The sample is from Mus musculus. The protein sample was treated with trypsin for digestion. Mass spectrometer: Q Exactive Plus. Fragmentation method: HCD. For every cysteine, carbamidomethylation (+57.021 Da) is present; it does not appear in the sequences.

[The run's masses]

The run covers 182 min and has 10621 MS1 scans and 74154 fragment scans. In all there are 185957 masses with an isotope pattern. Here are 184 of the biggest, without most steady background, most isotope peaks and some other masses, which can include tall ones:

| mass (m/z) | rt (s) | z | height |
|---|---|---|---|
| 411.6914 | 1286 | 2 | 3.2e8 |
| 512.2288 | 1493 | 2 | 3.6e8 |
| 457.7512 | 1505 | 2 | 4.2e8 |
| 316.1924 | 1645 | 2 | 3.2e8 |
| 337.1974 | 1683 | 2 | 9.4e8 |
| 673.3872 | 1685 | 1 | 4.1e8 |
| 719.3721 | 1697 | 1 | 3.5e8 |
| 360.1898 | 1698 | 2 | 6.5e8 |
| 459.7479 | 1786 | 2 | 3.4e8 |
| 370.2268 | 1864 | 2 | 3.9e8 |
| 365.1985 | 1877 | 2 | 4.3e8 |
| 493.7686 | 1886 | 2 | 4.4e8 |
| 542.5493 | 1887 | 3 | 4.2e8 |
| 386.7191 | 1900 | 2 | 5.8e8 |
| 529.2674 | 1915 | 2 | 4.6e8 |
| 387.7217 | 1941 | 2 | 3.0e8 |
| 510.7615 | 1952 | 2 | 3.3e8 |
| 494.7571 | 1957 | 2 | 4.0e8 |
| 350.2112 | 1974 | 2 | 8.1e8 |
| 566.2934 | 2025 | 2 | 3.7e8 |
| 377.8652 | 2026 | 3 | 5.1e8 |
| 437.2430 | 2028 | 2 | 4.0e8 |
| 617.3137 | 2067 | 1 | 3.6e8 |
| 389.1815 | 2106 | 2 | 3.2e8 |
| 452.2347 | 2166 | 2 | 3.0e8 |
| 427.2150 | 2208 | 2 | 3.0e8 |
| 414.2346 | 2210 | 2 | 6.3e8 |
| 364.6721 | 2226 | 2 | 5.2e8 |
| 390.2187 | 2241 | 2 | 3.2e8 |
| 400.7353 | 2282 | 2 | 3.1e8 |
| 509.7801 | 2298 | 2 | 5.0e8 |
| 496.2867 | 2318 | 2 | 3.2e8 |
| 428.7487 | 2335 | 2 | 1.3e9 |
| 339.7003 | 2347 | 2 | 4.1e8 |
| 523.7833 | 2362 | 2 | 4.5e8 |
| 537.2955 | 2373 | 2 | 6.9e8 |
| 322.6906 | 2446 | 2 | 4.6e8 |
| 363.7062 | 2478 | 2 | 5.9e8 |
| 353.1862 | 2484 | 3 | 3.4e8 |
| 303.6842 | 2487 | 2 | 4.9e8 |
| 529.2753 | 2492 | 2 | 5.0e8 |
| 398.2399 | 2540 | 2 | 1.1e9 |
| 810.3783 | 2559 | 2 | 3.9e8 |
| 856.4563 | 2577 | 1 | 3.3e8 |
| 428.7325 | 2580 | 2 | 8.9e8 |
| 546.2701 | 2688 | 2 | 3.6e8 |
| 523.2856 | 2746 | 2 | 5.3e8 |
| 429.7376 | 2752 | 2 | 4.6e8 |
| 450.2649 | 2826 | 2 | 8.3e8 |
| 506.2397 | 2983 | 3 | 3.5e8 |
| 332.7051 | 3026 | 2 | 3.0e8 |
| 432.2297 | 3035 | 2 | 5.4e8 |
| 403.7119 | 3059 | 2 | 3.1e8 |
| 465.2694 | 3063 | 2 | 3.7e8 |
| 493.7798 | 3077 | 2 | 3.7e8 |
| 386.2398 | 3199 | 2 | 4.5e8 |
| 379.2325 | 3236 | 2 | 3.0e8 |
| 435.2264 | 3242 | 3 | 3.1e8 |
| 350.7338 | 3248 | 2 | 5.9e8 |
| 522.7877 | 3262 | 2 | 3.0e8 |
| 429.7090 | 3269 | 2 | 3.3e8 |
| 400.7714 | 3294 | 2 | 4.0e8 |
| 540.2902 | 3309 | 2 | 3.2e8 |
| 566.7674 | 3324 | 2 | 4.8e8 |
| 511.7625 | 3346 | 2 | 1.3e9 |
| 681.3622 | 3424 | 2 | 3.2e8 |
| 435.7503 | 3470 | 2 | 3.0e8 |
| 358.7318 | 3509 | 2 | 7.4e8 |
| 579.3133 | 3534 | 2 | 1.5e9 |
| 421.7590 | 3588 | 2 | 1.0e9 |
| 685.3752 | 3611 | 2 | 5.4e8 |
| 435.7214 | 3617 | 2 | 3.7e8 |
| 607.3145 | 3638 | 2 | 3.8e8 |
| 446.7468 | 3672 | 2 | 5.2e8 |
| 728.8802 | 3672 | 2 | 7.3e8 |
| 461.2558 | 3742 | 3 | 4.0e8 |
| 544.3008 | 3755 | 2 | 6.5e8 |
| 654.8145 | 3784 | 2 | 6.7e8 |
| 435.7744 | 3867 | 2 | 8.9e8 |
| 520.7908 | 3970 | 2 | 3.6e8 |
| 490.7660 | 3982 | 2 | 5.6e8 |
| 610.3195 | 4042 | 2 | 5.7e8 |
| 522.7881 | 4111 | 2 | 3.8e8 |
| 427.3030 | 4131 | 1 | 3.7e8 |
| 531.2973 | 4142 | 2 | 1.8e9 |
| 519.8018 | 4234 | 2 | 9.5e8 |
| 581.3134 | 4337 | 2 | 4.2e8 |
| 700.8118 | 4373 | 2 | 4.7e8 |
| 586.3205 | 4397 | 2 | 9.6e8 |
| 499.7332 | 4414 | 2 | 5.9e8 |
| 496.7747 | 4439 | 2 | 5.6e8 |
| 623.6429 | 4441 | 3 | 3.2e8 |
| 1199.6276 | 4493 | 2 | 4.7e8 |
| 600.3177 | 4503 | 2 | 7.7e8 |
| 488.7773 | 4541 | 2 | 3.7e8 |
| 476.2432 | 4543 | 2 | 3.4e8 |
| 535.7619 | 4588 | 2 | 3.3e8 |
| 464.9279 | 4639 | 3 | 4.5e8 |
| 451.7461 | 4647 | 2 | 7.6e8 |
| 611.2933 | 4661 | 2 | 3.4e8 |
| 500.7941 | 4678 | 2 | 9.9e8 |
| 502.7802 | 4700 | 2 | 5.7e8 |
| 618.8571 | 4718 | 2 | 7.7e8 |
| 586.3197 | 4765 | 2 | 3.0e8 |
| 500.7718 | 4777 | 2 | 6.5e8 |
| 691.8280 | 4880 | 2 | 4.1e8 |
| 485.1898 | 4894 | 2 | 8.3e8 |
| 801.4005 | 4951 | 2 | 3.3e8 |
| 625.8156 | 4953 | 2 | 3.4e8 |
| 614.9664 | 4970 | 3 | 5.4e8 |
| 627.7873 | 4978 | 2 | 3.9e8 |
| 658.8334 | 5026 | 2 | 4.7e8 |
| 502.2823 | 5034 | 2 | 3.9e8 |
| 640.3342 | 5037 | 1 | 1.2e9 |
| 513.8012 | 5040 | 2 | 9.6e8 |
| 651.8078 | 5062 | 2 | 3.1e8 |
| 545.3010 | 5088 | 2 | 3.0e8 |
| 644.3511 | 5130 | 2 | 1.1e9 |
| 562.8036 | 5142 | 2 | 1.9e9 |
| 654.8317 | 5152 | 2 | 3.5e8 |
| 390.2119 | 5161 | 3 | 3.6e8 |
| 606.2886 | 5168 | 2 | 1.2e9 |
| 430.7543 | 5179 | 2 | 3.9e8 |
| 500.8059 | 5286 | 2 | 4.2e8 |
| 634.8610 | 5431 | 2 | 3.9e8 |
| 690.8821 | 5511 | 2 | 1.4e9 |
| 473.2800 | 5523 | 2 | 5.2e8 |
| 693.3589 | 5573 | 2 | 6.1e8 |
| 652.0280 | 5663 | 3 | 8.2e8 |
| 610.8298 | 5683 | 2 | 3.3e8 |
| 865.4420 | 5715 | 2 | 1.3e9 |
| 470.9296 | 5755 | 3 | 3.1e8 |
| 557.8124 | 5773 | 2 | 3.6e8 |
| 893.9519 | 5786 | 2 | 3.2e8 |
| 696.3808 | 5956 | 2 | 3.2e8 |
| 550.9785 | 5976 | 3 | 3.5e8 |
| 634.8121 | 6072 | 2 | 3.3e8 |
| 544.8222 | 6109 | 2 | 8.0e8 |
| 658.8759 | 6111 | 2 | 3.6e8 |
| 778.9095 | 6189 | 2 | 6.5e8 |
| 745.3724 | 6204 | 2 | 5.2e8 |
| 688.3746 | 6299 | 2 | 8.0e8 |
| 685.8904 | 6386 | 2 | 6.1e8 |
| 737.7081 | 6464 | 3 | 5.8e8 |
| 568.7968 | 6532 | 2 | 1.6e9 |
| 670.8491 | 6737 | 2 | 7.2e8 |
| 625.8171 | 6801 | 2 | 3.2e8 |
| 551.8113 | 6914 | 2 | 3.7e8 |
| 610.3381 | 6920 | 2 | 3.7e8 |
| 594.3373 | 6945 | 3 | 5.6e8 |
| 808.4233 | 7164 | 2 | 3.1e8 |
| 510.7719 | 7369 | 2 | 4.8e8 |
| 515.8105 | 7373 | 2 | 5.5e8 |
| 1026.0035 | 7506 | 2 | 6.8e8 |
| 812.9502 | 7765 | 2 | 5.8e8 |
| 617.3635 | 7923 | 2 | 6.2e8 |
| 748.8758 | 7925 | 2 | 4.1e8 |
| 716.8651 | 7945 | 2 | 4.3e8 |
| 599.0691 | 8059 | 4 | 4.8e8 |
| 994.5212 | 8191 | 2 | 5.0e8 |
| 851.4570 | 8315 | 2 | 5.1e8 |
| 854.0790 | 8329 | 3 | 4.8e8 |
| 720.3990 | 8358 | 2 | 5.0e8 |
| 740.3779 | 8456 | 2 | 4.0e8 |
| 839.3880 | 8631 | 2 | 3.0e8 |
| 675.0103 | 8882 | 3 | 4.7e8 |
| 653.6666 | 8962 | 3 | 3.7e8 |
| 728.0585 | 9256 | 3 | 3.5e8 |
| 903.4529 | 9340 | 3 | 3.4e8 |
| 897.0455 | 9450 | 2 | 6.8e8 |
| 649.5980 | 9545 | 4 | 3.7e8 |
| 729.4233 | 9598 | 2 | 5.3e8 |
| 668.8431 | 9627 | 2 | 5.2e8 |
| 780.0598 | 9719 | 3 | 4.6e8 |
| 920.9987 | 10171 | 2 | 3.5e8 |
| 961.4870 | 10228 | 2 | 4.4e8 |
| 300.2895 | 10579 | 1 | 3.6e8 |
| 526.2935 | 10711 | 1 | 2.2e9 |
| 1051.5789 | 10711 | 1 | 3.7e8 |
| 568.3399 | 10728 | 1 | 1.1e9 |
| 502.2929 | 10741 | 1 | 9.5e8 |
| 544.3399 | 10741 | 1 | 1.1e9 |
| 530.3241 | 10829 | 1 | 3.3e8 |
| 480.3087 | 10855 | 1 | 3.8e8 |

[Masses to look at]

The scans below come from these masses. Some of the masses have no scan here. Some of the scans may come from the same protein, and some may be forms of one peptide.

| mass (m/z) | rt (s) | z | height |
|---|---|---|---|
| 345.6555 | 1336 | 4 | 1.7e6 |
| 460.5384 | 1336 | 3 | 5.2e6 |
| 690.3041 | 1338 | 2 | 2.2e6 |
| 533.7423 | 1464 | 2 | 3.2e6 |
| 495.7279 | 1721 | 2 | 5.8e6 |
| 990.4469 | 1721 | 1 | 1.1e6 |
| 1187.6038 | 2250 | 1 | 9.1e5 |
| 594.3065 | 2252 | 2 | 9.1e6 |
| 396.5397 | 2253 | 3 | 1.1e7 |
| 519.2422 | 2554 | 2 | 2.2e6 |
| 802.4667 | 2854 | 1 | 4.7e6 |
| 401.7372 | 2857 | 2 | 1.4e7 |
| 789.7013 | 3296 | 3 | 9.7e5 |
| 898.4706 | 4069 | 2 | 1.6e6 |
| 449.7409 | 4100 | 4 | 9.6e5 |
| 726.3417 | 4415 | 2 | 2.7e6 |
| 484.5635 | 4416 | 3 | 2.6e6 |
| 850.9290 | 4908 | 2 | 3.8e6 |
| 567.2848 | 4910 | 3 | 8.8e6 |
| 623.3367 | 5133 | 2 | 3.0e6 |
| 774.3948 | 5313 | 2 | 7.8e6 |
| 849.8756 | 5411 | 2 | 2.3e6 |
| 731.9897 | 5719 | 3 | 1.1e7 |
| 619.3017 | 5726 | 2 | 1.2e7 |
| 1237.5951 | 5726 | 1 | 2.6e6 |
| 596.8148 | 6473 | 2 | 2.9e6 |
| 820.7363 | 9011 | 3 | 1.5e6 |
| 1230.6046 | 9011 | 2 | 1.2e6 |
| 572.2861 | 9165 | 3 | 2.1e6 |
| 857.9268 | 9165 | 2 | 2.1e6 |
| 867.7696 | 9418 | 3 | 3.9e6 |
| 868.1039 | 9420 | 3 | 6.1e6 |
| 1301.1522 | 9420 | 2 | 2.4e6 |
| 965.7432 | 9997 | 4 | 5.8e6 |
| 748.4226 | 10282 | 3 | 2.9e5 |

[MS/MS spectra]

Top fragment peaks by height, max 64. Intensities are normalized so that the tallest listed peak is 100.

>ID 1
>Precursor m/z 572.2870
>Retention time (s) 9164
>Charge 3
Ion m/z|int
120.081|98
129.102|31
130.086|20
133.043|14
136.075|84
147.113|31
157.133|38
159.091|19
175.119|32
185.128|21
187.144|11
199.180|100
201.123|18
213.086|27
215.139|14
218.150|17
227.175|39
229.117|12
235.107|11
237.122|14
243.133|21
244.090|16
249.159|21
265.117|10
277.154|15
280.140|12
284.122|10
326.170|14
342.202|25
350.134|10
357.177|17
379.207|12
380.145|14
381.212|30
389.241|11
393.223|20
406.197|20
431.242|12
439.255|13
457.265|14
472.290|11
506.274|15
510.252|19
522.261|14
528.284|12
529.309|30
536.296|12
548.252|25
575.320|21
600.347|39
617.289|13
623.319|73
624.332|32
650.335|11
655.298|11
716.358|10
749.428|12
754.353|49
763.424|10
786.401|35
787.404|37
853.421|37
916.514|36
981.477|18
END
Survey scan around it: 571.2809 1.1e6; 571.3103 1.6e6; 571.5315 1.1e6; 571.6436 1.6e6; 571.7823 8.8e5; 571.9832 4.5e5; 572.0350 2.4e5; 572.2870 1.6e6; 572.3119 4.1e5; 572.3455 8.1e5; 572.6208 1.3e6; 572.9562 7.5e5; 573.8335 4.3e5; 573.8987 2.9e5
Best candidate: ALTYDAVQVMTEAFR (99%)
From: Glutamate receptor 2 (Gria2, P23819)
Peaks accounted for:
immonium F 120.081
immonium Y 136.075
a2 157.133
y1 175.119
b2 185.128
internal-YDA 350.134
internal-TYD 380.145
y3 393.223
y4 522.261
b6-H2O 617.289
y5 623.319
b7-H2O 716.358
y6 754.353
y7 853.421
y8 981.477

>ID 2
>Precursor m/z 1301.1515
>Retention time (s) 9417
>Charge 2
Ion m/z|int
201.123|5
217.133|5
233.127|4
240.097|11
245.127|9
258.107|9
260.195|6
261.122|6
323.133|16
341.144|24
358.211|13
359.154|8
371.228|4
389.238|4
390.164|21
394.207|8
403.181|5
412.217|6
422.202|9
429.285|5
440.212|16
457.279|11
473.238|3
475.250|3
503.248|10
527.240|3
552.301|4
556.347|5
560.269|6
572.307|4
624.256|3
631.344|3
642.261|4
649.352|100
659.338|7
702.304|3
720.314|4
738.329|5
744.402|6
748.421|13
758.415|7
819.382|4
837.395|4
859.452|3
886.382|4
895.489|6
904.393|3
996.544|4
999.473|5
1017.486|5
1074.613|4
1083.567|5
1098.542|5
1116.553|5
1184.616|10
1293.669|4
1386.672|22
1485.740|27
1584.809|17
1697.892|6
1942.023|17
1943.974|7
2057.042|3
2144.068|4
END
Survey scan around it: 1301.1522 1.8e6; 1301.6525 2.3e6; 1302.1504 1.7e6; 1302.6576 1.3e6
Best candidate: EQTVSDPFLVVSN(+0.98)TSTFVPYEIK (98%)
From: a variant or close relative of Neural cell adhesion molecule L1 (L1cam, P11627)
Peaks accounted for:
internal-TV 201.123
internal-PF-CO 217.133
internal-PY-CO 233.127
b2-H2O 240.097
internal-PF 245.127
b2 258.107
y2 260.195
internal-PY 261.122
b3-H2O 341.144
internal-PFL 358.211
b3 359.154
y3-H2O 371.228
y3 389.238
internal-PYE 390.164
internal-TVSD 403.181
b4-H2O 440.212
internal-PFLV 457.279
internal-DPFL 473.238
internal-PYEI 503.248
b5-H2O 527.240
y4 552.301
internal-PFLVV 556.347
y5-H2O 631.344
y5 649.352
y6 748.421
y7 895.489
b8 904.393
y8 996.544
b9-H2O 999.473
b9 1017.486
y9 1083.567
b10-H2O 1098.542
b10 1116.553
y10 1184.616
y12 1386.672
y13 1485.740
y14 1584.809
y15 1697.892
y17 1942.023
y18 2057.042
y19 2144.068

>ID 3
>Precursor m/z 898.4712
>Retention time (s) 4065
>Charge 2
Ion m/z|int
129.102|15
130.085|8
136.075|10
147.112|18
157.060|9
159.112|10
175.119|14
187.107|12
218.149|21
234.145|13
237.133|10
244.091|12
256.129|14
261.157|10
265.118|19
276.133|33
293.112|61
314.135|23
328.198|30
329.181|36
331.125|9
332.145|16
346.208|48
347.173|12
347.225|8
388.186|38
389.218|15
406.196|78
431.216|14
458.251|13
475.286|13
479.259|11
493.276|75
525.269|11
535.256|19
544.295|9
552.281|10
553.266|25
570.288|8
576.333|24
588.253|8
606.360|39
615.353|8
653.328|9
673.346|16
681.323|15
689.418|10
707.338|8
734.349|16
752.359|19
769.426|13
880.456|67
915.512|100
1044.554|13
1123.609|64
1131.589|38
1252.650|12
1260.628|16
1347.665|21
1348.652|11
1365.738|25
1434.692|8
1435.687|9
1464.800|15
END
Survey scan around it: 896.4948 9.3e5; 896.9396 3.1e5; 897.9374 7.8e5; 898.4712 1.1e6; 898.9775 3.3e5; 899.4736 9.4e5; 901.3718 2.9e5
Best candidate: GHHVLEPPVITEQSPR (90%)
From: Neural cell adhesion molecule L1 (L1cam, P11627)
Peaks accounted for:
y1 175.119
b3-H2O 314.135
b3 332.145
b4 431.216
b5 544.295
b6 673.346
y10 1123.609
y11 1252.650
y12 1365.738
y13 1464.800
Probably mixed in: VSSSSSESEPELTQLSK (2+, m/z 897.94): y1 147.112, b2 187.107, y2 234.145, y4 475.286, y5 576.333, y6 689.418, y8 915.512, y9 1044.554, y10 1131.589, y11 1260.628, y12 1347.665, y13 1434.692

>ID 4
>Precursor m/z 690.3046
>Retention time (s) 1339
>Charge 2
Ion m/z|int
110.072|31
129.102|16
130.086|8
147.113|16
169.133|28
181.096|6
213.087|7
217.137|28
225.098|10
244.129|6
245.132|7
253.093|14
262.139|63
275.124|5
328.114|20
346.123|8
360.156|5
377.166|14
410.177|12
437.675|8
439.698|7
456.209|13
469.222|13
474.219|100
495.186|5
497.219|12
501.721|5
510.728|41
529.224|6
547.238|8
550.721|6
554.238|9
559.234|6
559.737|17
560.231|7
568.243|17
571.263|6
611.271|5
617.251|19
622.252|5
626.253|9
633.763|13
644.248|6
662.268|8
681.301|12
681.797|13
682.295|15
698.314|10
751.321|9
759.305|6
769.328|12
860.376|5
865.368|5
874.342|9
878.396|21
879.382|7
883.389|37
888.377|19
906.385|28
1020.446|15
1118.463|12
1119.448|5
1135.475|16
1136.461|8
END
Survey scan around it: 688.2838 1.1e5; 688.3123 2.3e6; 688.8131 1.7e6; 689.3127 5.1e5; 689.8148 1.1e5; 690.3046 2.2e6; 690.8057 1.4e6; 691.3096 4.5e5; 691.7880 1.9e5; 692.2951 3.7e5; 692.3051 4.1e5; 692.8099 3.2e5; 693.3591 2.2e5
Best candidate: LMDHGQSHPDDK (99%)
From: MICOS complex subunit Mic27 (Apool, Q78IK4)
Peaks accounted for:
immonium H 110.072
y1-H2O 129.102
y1-NH3 130.086
y1 147.113
internal-PD 213.087
a2 217.137
internal-SH 225.098
y2-H2O 244.129
b2 245.132
internal-DH 253.093
y2 262.139
internal-PDD 328.114
b3 360.156
y3 377.166
internal-HGQS 410.177
y4-H2O 456.209
a4 469.222
y4 474.219
b4 497.219
y9-H2O^2+ 501.721
y9^2+ 510.728
b5 554.238
y10-H2O^2+ 559.234
b10^2+ 559.737
y10^2+ 568.243
y5 611.271
b11^2+ 617.251
y11^2+ 633.763
precursor-H2O^2+ 681.301
precursor-NH3^2+ 681.797
b6 682.295
y6 698.314
b7-H2O 751.321
b7 769.328
a8 878.396
y8 883.389
b8-H2O 888.377
b8 906.385
y9 1020.446
b10 1118.463
y10 1135.475

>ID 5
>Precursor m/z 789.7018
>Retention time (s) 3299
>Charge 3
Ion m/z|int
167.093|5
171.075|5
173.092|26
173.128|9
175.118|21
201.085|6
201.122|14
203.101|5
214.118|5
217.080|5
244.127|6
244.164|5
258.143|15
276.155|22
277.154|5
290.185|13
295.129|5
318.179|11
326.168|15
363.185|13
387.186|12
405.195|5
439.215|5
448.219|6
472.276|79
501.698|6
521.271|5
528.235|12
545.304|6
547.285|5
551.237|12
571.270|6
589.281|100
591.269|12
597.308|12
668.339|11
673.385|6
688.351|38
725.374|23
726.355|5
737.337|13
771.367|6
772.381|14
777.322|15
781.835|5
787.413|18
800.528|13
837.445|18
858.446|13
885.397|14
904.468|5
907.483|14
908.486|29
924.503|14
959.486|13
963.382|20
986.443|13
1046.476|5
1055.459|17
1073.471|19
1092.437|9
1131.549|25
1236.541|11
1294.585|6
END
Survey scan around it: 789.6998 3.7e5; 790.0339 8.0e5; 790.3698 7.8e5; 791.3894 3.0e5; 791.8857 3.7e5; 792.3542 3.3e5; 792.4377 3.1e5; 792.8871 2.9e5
Best candidate: RPGASQAGCTSYGDTAVVPSEEK (99%)
From: Rho GTPase-activating protein 32 (Arhgap32, Q811P8)
Peaks accounted for:
internal-TA 173.092
y3^2+ 203.101
internal-DT 217.080
y2-H2O 258.143
y2 276.155
b7-NH3^2+ 326.168
b8^2+ 363.185
y3-H2O 387.186
y3 405.195
b11-H2O^2+ 528.235
y5-H2O 571.270
y5 589.281
b6 597.308
b7 668.339
y6 688.351
b8 725.374
b16-H2O^2+ 781.835
y7 787.413
y8 858.446
b9 885.397
y9 959.486
b10 986.443
b21^2+ 1046.476
b11-H2O 1055.459
b11 1073.471
y11 1131.549
b12 1236.541

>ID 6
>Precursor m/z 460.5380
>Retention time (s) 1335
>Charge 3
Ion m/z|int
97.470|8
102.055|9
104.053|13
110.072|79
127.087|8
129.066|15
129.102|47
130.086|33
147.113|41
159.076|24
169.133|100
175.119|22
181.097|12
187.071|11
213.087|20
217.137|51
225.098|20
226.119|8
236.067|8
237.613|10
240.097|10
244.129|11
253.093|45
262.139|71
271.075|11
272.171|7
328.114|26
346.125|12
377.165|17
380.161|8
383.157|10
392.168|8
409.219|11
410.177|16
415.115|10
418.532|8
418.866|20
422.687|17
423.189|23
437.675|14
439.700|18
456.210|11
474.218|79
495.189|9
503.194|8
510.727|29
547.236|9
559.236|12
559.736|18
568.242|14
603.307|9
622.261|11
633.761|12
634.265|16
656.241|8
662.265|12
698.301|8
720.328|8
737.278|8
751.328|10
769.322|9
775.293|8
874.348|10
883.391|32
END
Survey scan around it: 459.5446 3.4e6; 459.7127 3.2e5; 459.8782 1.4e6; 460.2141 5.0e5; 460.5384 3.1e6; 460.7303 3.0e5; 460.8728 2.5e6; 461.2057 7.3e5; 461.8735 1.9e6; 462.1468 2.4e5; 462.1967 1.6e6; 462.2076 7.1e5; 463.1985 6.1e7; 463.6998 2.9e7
The same neutral mass as scan 4, at another charge and at about the same time. Shared peaks include scan 4's y1, y2, y3, y4, y8, y9^2+, y10^2+ and y11^2+.
Best candidate: LMDHGQSHPDDK (99%)
From: MICOS complex subunit Mic27 (Apool, Q78IK4)
Peaks accounted for:
immonium M 104.053
immonium H 110.072
y1-H2O 129.102
y1-NH3 130.086
y1 147.113
internal-PD 213.087
a2 217.137
internal-SH 225.098
y4^2+ 237.613
y2-H2O 244.129
internal-DH 253.093
y2 262.139
internal-PDD 328.114
y3 377.165
internal-HGQS 410.177
y4-H2O 456.210
y4 474.218
y9^2+ 510.727
y10-H2O^2+ 559.236
b10^2+ 559.736
y10^2+ 568.242
y11^2+ 633.761
y11^2+ M+1 634.265
b7 769.322
y8 883.391

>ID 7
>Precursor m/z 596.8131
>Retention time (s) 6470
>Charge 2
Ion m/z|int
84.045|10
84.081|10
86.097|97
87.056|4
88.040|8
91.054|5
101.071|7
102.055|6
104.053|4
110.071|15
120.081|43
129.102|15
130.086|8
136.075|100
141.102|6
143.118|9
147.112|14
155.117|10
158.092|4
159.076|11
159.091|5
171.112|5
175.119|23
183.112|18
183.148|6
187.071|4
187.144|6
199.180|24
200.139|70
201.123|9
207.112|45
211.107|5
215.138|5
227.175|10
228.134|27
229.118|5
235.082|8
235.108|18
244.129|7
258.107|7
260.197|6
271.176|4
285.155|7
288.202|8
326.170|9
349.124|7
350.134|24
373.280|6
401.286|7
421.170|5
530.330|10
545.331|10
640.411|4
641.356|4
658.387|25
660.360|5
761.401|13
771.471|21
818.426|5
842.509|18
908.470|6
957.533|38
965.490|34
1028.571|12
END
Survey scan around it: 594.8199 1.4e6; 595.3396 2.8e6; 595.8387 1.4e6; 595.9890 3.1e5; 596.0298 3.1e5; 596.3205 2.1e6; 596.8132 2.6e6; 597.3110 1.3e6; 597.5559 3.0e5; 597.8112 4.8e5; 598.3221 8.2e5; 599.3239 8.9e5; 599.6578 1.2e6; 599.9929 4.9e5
Best candidate: NLGFTDGDLLK (99%)
From: Glutamate receptor 2 (Gria2, P23819)
Peaks accounted for:
immonium K-NH3 84.081
immonium L/I 86.097
a1 87.056
immonium D 88.040
immonium F 120.081
y1-H2O 129.102
y1-NH3 130.086
y1 147.112
a2 200.139
b2-NH3 211.107
b2 228.134
y2 260.197
b3 285.155
y3 373.280
internal-GFTD 421.170
y5 545.331
y6 660.360
y7 761.401
y8 908.470
y9 965.490

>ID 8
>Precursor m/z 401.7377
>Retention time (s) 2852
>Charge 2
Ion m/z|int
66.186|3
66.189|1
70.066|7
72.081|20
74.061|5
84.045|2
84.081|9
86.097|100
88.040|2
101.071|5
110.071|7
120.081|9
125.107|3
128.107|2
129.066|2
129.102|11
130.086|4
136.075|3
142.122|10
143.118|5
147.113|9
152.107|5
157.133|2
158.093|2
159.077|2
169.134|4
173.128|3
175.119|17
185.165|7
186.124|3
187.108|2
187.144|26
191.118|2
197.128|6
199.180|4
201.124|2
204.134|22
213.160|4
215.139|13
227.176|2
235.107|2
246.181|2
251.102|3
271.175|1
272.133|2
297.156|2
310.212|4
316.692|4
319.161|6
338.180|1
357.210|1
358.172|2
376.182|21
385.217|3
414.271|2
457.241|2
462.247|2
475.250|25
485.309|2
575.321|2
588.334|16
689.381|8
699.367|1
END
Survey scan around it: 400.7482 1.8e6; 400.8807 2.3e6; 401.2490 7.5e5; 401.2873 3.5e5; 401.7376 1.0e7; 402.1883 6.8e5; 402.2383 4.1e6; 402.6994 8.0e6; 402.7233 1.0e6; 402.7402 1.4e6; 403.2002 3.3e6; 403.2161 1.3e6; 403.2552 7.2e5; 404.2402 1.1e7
Best candidate: LTIVGDGK (99%)
From: Glutamate receptor 2 (Gria2, P23819)
Peaks accounted for:
immonium V 72.081
immonium T 74.061
immonium K-NH3 84.081
immonium L/I 86.097
immonium D 88.040
y1-H2O 129.102
y1-NH3 130.086
y1 147.113
internal-IV-CO 185.165
y2-H2O 186.124
y2-NH3 187.108
a2 187.144
b2-H2O 197.128
y2 204.134
internal-IV 213.160
b2 215.139
b3-H2O 310.212
y3 319.161
y4-H2O 358.172
y4 376.182
y5-H2O 457.241
y5 475.250
y6 588.334
y7 689.381

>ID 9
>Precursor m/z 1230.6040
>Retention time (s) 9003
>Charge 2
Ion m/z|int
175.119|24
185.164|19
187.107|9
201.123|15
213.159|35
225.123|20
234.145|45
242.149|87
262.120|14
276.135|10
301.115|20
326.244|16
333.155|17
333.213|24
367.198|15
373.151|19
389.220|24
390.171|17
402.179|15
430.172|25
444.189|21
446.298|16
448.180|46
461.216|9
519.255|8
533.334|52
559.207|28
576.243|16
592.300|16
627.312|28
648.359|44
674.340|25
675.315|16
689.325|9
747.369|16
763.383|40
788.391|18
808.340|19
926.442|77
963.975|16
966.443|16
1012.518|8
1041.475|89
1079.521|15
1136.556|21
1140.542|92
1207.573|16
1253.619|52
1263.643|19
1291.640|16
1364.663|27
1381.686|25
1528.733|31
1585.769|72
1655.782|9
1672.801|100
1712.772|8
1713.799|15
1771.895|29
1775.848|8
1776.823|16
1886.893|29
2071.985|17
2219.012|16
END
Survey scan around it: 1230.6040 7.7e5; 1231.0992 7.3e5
Best candidate: IQFGGAN(+0.98)VSGFQIVDYDDSLVSK (98%)
From: Glutamate receptor 2 (Gria2, P23819)
Peaks accounted for:
internal-IV-CO 185.164
internal-VS 187.107
internal-SL 201.123
internal-IV 213.159
b2-NH3 225.123
y2 234.145
b2 242.149
internal-FGG 262.120
internal-QF 276.135
internal-GGAN(+0.98) 301.115
internal-QFG 333.155
y3 333.213
b3 389.220
y4 446.298
y5 533.334
y11^2+ 627.312
y6 648.359
b7 689.325
y7 763.383
b8 788.391
y8 926.442
y9 1041.475
b11 1079.521
y10 1140.542
b12 1207.573
y11 1253.619
y12-NH3 1364.663
y12 1381.686
y13 1528.733
y14 1585.769
y15-NH3 1655.782
y15 1672.801
y16 1771.895
y17 1886.893
y20 2071.985
y21 2219.012

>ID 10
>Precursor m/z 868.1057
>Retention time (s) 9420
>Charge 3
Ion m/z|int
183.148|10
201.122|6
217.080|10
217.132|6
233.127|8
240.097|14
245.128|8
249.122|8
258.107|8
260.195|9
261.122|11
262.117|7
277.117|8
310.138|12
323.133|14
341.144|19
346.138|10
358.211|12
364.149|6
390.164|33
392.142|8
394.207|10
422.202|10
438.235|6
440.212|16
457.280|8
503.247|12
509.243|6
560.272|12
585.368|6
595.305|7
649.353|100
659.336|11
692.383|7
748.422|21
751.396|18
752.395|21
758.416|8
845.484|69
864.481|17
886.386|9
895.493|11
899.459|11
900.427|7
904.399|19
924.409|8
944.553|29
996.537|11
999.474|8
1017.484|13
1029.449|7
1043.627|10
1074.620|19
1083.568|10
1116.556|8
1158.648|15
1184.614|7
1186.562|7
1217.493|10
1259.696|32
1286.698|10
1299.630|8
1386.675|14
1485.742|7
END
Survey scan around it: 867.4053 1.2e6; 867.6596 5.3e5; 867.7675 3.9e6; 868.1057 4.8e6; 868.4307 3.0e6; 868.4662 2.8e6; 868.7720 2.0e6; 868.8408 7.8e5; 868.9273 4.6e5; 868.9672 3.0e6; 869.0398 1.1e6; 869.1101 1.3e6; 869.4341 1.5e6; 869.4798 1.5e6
Best candidate: EQTVSDPFLVVSN(+0.98)TSTFVPYEIK via the M+1 peak (90%)
From: a variant or close relative of Neural cell adhesion molecule L1 (L1cam, P11627)
Peaks accounted for:
b2-H2O 240.097
b2 258.107
y2 260.195
b3-H2O 341.144
internal-PFL 358.211
internal-PYE 390.164
b4-H2O 440.212
internal-PFLV 457.280
internal-PYEI 503.247
y5 649.353
y6 748.422
b8-H2O 886.386
y7 895.493
b8 904.399
y8 996.537
b9-H2O 999.474
b9 1017.484
y9 1083.568
b10 1116.556
y10 1184.614
y11 1299.630
y12 1386.675
y13 1485.742

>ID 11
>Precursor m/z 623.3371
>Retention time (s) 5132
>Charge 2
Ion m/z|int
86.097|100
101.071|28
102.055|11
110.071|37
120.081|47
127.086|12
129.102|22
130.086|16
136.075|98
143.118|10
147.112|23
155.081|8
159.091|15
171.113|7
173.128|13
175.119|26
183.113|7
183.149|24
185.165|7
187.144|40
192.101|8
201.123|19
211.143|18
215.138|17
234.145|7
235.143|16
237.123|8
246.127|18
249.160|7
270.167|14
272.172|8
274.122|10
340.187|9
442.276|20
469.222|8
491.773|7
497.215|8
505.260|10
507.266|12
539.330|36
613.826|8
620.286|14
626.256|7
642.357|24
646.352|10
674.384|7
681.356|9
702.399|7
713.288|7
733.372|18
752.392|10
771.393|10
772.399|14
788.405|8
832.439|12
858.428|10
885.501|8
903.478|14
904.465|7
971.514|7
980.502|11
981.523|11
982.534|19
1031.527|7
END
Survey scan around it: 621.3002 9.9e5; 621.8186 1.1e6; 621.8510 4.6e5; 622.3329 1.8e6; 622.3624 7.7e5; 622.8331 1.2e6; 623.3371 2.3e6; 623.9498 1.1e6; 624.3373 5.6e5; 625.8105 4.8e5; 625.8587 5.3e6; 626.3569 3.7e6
Best candidate: TLQAVLDSAAEK (99%)
From: Glutamate receptor 2 (Gria2, P23819)
Peaks accounted for:
immonium L/I 86.097
immonium Q 101.071
immonium E 102.055
y1-H2O 129.102
y1-NH3 130.086
y1 147.112
a2 187.144
b2 215.138
y5 505.260
y10-H2O^2+ 507.266
y6 620.286
y7 733.372
y8 832.439
y9 903.478
y10 1031.527

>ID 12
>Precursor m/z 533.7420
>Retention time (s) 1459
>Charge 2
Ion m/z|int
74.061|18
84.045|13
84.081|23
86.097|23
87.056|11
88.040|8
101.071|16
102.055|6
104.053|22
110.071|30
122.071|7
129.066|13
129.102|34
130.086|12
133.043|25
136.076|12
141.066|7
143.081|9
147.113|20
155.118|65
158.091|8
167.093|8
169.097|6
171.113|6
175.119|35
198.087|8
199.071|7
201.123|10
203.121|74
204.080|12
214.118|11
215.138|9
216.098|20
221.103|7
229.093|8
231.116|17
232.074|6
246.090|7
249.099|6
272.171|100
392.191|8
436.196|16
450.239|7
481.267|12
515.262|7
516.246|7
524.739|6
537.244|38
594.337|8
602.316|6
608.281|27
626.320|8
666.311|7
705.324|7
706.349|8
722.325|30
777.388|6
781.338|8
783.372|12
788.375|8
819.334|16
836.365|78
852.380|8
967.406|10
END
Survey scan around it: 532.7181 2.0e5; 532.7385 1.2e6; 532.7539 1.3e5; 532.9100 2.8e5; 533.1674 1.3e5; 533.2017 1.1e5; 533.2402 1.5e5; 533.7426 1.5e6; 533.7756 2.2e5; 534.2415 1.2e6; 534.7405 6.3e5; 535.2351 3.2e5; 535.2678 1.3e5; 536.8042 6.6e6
Best candidate: VMNNATCTR (99%)
From: Fatty acid-binding protein 5 (Fabp5, Q05816)
Peaks accounted for:
immonium T 74.061
immonium N 87.056
immonium M 104.053
immonium C(cam) 133.043
y1-NH3 158.091
y1 175.119
a2 203.121
b2 231.116
y3 436.196
precursor-H2O^2+ 524.739
y4 537.244
y5 608.281
y6 722.325
y7-NH3 819.334
y7 836.365
y8 967.406

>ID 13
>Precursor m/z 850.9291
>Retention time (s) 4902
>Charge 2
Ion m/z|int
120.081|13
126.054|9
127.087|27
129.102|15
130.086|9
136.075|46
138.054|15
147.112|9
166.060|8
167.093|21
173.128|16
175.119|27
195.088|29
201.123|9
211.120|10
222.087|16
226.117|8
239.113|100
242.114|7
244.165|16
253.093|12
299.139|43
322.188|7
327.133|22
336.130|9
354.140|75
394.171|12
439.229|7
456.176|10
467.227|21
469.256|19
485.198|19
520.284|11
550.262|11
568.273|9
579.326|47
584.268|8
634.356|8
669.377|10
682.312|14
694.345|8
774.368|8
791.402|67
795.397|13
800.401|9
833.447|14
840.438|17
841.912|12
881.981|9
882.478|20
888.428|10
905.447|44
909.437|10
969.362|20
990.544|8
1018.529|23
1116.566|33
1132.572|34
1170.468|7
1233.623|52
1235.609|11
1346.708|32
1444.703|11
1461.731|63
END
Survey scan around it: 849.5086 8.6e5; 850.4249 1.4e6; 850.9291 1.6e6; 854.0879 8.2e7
Best candidate: THN(+0.98)LTNLNPDLQYR via the M+1 peak (90%)
From: Neural cell adhesion molecule L1 (L1cam, P11627)
Peaks accounted for:
immonium Y 136.075
y1 175.119
a2 211.120
b2 239.113
internal-HN(+0.98) 253.093
b3-H2O 336.130
b3 354.140
a4 439.229
b4 467.227
b5-H2O 550.262
b5 568.273
y4 579.326
b6 682.312
y5 694.345
y6-NH3 774.368
y6 791.402
b7 795.397
precursor-NH3^2+ 841.912
y7-NH3 888.428
y7 905.447
b8 909.437
y8 1018.529
y9 1132.572
y10 1233.623
y11 1346.708
y12-NH3 1444.703
y12 1461.731

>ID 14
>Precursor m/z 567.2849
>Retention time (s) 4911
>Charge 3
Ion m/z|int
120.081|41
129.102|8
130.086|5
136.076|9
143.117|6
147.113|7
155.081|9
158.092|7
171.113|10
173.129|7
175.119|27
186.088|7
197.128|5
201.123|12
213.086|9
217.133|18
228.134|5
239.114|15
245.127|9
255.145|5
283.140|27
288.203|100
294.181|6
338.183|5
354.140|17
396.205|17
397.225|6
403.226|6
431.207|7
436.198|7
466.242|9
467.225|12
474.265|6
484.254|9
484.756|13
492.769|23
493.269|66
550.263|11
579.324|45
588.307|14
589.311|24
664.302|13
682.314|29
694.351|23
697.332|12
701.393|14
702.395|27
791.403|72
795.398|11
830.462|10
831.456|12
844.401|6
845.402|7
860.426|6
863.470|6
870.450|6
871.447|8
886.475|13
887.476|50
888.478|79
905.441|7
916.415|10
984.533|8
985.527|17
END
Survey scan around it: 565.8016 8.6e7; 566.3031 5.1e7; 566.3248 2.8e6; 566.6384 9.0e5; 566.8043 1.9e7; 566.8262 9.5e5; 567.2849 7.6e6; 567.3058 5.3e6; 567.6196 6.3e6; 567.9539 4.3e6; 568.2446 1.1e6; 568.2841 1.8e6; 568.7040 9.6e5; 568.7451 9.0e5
Best candidate: THN(+0.98)LTNLNPDLQYR (99%)
From: Neural cell adhesion molecule L1 (L1cam, P11627)
Peaks accounted for:
immonium Y 136.076
y1-NH3 158.092
y1 175.119
b2 239.114
y2 338.183
b3 354.140
y6^2+ 396.205
y3 466.242
b4 467.225
b5-H2O 550.263
y4 579.324
b6-H2O 664.302
b6 682.314
y5 694.351
y6 791.403
b7 795.398
y7 905.441

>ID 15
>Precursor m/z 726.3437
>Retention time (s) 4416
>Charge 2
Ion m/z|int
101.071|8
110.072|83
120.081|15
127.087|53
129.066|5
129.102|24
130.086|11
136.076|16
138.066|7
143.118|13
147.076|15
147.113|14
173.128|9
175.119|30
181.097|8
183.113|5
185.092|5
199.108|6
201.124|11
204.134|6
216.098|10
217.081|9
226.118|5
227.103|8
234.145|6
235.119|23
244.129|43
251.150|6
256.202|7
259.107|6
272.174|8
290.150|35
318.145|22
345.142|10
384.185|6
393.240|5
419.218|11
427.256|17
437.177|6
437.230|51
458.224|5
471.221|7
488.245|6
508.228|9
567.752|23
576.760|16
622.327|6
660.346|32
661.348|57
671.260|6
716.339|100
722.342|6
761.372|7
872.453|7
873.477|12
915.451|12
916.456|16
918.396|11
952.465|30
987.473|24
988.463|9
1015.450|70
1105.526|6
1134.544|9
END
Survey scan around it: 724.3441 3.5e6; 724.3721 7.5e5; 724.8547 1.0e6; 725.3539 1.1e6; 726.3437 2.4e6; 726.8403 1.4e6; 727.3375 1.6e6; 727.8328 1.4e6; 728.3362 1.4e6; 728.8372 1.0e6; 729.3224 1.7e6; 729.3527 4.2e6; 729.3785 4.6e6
Best candidate: WLHPSDPMPTDR (99%)
From: Neural cell adhesion molecule L1 (L1cam, P11627)
Peaks accounted for:
immonium H 110.072
y1 175.119
internal-PT-H2O 181.097
internal-PS 185.092
internal-PT 199.108
internal-TD 217.081
internal-HP 235.119
internal-LH 251.150
a2 272.174
b3-H2O 419.218
internal-HPSD 437.177
b3 437.230
y4-NH3 471.221
y4 488.245
y9^2+ 508.228
y10-H2O^2+ 567.752
y10^2+ 576.760
y6 716.339
y8 918.396
y9 1015.450

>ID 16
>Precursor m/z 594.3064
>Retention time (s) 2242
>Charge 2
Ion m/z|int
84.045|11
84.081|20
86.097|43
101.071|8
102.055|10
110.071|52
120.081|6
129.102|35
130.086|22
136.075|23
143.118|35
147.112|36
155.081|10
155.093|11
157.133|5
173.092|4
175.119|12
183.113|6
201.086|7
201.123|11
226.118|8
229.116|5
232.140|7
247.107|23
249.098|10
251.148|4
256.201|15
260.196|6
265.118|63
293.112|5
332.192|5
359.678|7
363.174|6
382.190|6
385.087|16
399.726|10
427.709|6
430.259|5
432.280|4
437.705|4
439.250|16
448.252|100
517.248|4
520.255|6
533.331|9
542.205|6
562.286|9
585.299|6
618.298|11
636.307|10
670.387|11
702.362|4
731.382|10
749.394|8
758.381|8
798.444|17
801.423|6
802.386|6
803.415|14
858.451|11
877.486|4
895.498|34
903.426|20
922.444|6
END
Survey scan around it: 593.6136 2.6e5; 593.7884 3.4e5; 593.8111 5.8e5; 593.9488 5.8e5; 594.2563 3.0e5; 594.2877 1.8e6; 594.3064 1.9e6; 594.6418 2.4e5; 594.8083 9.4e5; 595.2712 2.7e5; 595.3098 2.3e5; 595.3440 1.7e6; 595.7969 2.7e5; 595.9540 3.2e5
Best candidate: EYPGAHTATIK (99%)
From: Glutamate receptor 2 (Gria2, P23819)
Peaks accounted for:
immonium E-H2O 84.045
immonium K-NH3 84.081
immonium L/I 86.097
a1 102.055
immonium H 110.071
y1-H2O 129.102
y1-NH3 130.086
immonium Y 136.075
y1 147.112
internal-PG 155.081
internal-TA 173.092
internal-PGA 226.118
y2 260.196
a2 265.118
b2 293.112
internal-PGAH 363.174
y8^2+ 399.726
y4 432.280
y9-H2O^2+ 439.250
y9^2+ 448.252
y5 533.331
precursor-H2O^2+ 585.299
y6 670.387
y8 798.444
y9-H2O 877.486
y9 895.498

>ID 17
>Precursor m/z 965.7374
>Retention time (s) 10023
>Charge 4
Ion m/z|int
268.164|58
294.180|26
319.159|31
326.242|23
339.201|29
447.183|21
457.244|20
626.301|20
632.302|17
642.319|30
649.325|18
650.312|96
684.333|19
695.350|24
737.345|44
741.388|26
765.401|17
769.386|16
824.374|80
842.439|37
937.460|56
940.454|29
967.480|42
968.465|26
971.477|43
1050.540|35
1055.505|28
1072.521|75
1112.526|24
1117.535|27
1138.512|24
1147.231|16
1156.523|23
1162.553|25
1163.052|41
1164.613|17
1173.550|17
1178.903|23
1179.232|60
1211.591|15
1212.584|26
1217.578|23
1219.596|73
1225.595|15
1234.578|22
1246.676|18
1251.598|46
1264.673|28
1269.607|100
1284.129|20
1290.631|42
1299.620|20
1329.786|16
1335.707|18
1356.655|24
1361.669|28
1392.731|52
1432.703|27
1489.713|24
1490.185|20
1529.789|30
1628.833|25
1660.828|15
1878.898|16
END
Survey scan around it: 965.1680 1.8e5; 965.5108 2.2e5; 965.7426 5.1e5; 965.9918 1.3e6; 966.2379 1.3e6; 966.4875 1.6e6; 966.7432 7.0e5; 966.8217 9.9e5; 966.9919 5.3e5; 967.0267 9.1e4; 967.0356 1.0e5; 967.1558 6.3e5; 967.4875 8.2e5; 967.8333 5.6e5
Best candidate: LVLPSPLYHCLGSVGGTMVSMMHGATLLLSSPSFN(+0.98)GK (85%)
From: Medium-chain acyl-CoA ligase ACSF2, mitochondrial (Acsf2, Q8VCW8)
Peaks accounted for:
y3 319.159
b3 326.242
internal-PSFN(+0.98) 447.183
y6-H2O 632.302
y6 650.312
internal-PSPLYH 695.350
y7 737.345
y15^2+ 765.401
y8 824.374
y9 937.460
y10 1050.540
y32^3+ 1117.535
y23^2+ 1162.553
y23^2+ M+1 1163.052
y34^3+ 1178.903
y34^3+ M+1 1179.232
b35^3+ 1219.596
b23-H2O^2+ 1225.595
y12 1264.673
y13 1335.707
y14 1392.731
y15 1529.789
y16 1660.828
y18 1878.898

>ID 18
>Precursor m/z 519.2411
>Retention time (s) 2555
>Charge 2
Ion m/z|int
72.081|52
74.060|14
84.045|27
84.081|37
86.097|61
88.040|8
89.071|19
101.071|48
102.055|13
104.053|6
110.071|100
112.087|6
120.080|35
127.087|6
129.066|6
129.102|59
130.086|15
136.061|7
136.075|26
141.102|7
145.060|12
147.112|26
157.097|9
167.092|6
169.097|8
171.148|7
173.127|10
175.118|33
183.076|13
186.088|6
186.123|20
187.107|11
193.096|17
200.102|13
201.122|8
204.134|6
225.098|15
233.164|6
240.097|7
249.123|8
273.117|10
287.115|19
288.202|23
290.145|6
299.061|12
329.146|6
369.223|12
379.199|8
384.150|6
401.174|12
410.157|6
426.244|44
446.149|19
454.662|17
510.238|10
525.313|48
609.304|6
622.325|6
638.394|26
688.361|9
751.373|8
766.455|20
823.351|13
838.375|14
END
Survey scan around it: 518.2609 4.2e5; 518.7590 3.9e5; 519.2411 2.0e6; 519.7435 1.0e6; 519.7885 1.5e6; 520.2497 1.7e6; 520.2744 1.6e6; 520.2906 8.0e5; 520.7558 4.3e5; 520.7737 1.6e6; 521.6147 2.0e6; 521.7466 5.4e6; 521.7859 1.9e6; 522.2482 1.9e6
Best candidate: AQNDVMTMK (90%)
From: B-cell receptor-associated protein 29 (Bcap29, Q61334)
Peaks accounted for:
immonium V 72.081
immonium T 74.060
immonium Q-NH3 84.045
immonium K-NH3 84.081
immonium D 88.040
immonium Q 101.071
immonium M 104.053
y1-H2O 129.102
y1-NH3 130.086
y1 147.112
b2-NH3 183.076
b2 200.102
y3 379.199
y4 510.238
y5 609.304
y7 838.375

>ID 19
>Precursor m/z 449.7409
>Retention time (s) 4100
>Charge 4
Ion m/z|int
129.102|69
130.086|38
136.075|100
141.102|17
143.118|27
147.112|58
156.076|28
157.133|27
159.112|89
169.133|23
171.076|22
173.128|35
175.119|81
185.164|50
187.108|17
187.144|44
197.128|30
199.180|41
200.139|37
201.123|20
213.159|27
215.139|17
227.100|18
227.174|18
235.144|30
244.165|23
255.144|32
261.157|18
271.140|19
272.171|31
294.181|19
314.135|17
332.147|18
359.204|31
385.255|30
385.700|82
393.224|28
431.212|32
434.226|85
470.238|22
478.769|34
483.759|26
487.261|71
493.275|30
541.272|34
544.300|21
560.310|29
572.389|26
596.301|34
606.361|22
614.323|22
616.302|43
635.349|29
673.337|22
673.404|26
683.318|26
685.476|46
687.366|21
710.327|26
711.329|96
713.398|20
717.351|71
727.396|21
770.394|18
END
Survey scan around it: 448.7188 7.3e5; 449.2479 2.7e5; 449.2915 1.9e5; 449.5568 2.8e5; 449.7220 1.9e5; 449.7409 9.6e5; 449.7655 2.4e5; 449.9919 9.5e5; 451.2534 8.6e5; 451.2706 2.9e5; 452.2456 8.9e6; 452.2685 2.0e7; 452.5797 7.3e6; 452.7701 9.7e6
Same neutral mass as scan 3, at another charge. The peaks in common include that scan's b3, b4, b5, b6 and y1.
Best candidate: GHHVLEPPVITEQSPR (99%)
From: Neural cell adhesion molecule L1 (L1cam, P11627)
Peaks accounted for:
y1 175.119
y2-NH3 255.144
y2 272.171
internal-PPV 294.181
b3-H2O 314.135
b3 332.147
y3 359.204
b7^2+ 385.700
b4 431.212
b8^2+ 434.226
y4-NH3 470.238
b9^2+ 483.759
y4 487.261
b5 544.300
y5 616.302
b6 673.337
y6 717.351
b7 770.394

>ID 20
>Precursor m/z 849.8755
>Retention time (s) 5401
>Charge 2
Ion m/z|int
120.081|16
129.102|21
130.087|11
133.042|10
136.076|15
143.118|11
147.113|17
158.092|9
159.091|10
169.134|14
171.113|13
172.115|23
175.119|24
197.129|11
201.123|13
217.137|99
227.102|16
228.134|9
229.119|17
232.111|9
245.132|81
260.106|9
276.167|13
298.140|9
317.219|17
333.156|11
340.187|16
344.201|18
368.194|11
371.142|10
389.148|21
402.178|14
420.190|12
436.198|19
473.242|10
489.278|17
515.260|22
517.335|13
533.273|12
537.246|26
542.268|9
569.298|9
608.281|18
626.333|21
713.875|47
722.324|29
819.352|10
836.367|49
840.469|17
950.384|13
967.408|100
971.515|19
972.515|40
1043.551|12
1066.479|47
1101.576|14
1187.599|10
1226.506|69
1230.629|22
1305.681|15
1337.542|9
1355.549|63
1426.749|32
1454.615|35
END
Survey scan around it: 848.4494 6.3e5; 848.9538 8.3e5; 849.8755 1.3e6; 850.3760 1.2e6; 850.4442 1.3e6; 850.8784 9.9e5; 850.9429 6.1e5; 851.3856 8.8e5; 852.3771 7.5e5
Against scan 12, this peptide measures about 632.27 Da heavier. The peaks in common include scan 12's y1, y3, y4, y5, y6, y7 and y8.
Best candidate: MIVECVMNNATCTR (99%)
From: Fatty acid-binding protein 5 (Fabp5, Q05816)
Peaks accounted for:
immonium C(cam) 133.042
y1-NH3 158.092
y1 175.119
internal-VE-CO 201.123
a2 217.137
internal-VE 229.119
internal-CV-CO 232.111
b2 245.132
internal-CV 260.106
y2 276.167
b3 344.201
internal-VEC 389.148
y3 436.198
b4 473.242
y4 537.246
y5 608.281
y6 722.324
y7 836.367
y8-NH3 950.384
y8 967.408
y9 1066.479
y10 1226.506
y11-H2O 1337.542
y11 1355.549
y12 1454.615

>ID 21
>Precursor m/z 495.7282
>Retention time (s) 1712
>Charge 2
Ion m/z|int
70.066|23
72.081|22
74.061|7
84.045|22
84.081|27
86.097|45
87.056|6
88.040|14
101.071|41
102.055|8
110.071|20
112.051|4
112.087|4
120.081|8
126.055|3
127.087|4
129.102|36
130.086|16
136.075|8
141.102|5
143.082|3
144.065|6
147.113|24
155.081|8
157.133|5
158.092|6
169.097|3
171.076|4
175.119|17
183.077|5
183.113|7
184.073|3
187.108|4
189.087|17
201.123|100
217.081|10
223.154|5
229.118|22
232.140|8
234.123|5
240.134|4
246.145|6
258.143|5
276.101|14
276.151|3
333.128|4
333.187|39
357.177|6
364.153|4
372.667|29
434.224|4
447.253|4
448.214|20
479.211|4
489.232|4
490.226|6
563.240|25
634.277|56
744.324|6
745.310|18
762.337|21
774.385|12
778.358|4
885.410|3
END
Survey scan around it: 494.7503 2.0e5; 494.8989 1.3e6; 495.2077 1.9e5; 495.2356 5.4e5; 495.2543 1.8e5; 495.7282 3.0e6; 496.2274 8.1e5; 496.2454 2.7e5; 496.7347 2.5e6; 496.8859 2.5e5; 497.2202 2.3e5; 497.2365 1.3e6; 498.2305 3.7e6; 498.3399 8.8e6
Best candidate: DLQAN(+0.98)DTGR (99%)
From: Neural cell adhesion molecule L1 (L1cam, P11627)
Peaks accounted for:
immonium T 74.061
immonium Q-NH3 84.045
immonium L/I 86.097
a1 88.040
immonium Q 101.071
immonium R-NH3 112.087
y1-NH3 158.092
y1 175.119
internal-DT-CO 189.087
a2 201.123
internal-DT 217.081
b2 229.118
y2 232.140
y3 333.187
b3 357.177
y7-H2O^2+ 372.667
y4 448.214
y5 563.240
y6 634.277
y7-H2O 744.324
y7-NH3 745.310
y7 762.337

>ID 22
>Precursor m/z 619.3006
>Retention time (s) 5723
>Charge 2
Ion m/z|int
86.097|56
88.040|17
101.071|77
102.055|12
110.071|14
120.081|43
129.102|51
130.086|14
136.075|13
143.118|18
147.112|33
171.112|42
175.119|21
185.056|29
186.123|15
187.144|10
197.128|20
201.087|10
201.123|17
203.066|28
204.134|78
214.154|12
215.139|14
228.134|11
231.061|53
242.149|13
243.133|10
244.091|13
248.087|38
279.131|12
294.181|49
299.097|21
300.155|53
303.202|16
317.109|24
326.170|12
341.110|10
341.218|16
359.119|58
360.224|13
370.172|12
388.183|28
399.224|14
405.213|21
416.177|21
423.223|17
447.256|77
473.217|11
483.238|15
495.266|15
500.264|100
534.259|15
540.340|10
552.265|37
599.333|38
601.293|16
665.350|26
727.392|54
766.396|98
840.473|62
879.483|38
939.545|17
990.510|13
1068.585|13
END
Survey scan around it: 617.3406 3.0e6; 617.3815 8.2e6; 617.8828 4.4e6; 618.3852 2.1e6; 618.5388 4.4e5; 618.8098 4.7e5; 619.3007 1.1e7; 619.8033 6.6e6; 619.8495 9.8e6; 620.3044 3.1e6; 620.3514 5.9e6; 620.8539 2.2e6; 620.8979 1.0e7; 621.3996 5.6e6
Best candidate: DDQITLEEFK (99%)
From: Hippocalcin-like protein 4 (Hpcal4, Q8BGZ1)
Peaks accounted for:
immonium L/I 86.097
a1 88.040
immonium Q 101.071
immonium E 102.055
immonium F 120.081
y1-H2O 129.102
y1-NH3 130.086
y1 147.112
a2 203.066
b2 231.061
y2 294.181
b3-H2O 341.110
b3 359.119
y3-H2O 405.213
y3 423.223
y8-H2O^2+ 495.266
y4-H2O 534.259
y4 552.265
y5 665.350
y6 766.396
y7 879.483
y8-NH3 990.510
Probably mixed in: VAEVLQVPPMR (2+, m/z 619.85): b2 171.112, y1 175.119, b3 300.155, b4 399.224, y4 500.264, y5 599.333, y6 727.392, y7 840.473, y8 939.545, y9 1068.585

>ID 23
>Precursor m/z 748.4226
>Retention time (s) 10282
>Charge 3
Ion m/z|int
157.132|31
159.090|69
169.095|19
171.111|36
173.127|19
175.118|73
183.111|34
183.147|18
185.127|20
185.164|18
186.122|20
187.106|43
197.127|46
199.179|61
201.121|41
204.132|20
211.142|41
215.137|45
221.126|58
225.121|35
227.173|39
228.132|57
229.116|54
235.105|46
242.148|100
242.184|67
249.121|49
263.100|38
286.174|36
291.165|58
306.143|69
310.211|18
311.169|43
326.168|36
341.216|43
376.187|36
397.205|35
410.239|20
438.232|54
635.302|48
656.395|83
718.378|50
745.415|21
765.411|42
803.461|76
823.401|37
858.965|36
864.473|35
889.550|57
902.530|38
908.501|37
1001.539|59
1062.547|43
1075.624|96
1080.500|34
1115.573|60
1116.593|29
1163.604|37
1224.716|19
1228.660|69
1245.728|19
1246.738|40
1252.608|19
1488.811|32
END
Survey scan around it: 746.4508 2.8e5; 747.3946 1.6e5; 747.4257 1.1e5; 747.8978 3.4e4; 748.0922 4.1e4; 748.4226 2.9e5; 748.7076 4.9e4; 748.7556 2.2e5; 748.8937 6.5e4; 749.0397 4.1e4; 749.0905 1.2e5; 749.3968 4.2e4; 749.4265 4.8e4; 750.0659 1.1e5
Best candidate: IQSVVVEFILNHVDVLFSGK (99%)
From: Rho GTPase-activating protein 32 (Arhgap32, Q811P8)
Peaks accounted for:
y2-H2O 186.122
y2-NH3 187.106
y2 204.132
b2-NH3 225.121
b2 242.148
internal-SVV 286.174
y3 291.165
b3-H2O 311.169
internal-ILN 341.216
internal-VEF 376.187
b4-H2O 410.239
y4 438.232
y7 765.411
y15^2+ 858.965
y8 864.473
y16^2+ 908.501
y9 1001.539
y10 1115.573
y11 1228.660
y13 1488.811

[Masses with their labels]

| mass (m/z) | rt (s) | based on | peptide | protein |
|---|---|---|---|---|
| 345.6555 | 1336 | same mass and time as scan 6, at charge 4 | LMDHGQSHPDDK | Apool |
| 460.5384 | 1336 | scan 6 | LMDHGQSHPDDK | Apool |
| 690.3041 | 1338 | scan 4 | LMDHGQSHPDDK | Apool |
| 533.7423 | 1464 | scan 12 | VMNNATCTR | Fabp5 |
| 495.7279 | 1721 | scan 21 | DLQAN(+0.98)DTGR | L1cam |
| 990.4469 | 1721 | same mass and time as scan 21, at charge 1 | DLQAN(+0.98)DTGR | L1cam |
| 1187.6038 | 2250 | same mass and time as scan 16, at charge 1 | EYPGAHTATIK | Gria2 |
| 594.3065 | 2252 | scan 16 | EYPGAHTATIK | Gria2 |
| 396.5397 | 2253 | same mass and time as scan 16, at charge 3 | EYPGAHTATIK | Gria2 |
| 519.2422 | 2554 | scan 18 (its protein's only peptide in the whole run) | AQNDVMTMK | Bcap29 (rests on one peptide) |
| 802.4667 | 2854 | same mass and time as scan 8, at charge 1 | LTIVGDGK | Gria2 |
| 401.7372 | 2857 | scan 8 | LTIVGDGK | Gria2 |
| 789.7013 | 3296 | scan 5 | RPGASQAGCTSYGDTAVVPSEEK | Arhgap32 |
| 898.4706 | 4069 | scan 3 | GHHVLEPPVITEQSPR | L1cam |
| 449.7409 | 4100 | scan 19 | GHHVLEPPVITEQSPR | L1cam |
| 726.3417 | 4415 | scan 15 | WLHPSDPMPTDR | L1cam |
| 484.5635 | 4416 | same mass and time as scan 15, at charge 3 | WLHPSDPMPTDR | L1cam |
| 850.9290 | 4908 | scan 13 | THN(+0.98)LTNLNPDLQYR via the M+1 peak | L1cam |
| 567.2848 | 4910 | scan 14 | THN(+0.98)LTNLNPDLQYR | L1cam |
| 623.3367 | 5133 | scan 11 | TLQAVLDSAAEK | Gria2 |
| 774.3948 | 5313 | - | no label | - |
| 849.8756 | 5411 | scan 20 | MIVECVMNNATCTR | Fabp5 |
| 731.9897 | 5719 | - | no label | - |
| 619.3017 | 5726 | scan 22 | DDQITLEEFK | Hpcal4 |
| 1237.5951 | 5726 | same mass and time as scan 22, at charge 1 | DDQITLEEFK | Hpcal4 |
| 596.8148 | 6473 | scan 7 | NLGFTDGDLLK | Gria2 |
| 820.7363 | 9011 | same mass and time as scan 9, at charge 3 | IQFGGAN(+0.98)VSGFQIVDYDDSLVSK | Gria2 |
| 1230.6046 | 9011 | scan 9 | IQFGGAN(+0.98)VSGFQIVDYDDSLVSK | Gria2 |
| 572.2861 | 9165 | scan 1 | ALTYDAVQVMTEAFR | Gria2 |
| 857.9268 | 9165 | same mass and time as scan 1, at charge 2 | ALTYDAVQVMTEAFR | Gria2 |
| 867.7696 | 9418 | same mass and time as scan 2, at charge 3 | EQTVSDPFLVVSN(+0.98)TSTFVPYEIK | a variant or close relative of L1cam |
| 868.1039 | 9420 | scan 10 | EQTVSDPFLVVSN(+0.98)TSTFVPYEIK via the M+1 peak | a variant or close relative of L1cam |
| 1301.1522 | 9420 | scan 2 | EQTVSDPFLVVSN(+0.98)TSTFVPYEIK | a variant or close relative of L1cam |
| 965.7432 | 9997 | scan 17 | LVLPSPLYHCLGSVGGTMVSMMHGATLLLSSPSFN(+0.98)GK | Acsf2 |
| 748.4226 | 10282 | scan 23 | IQSVVVEFILNHVDVLFSGK | Arhgap32 |

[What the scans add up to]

- Scans 1, 7, 8, 9, 11 and 16: 6 peptides of Glutamate receptor 2 (Gria2, P23819). These scans cover residues 160-171, 239-272, 284-294, 298-312 and 463-470 of its 883 residues.
- Scans 2, 3, 10, 13, 14, 15, 19 and 21: 5 peptides of Neural cell adhesion molecule L1 (L1cam, P11627) or of its close relatives.
- Scans 5 and 23: 2 peptides of Rho GTPase-activating protein 32 (Arhgap32, Q811P8). These scans cover residues 551-570 and 1063-1085 of its 2089 residues.
- Scans 12 and 20: 2 peptides of Fatty acid-binding protein 5 (Fabp5, Q05816). These scans cover residues 116-129 of its 135 residues.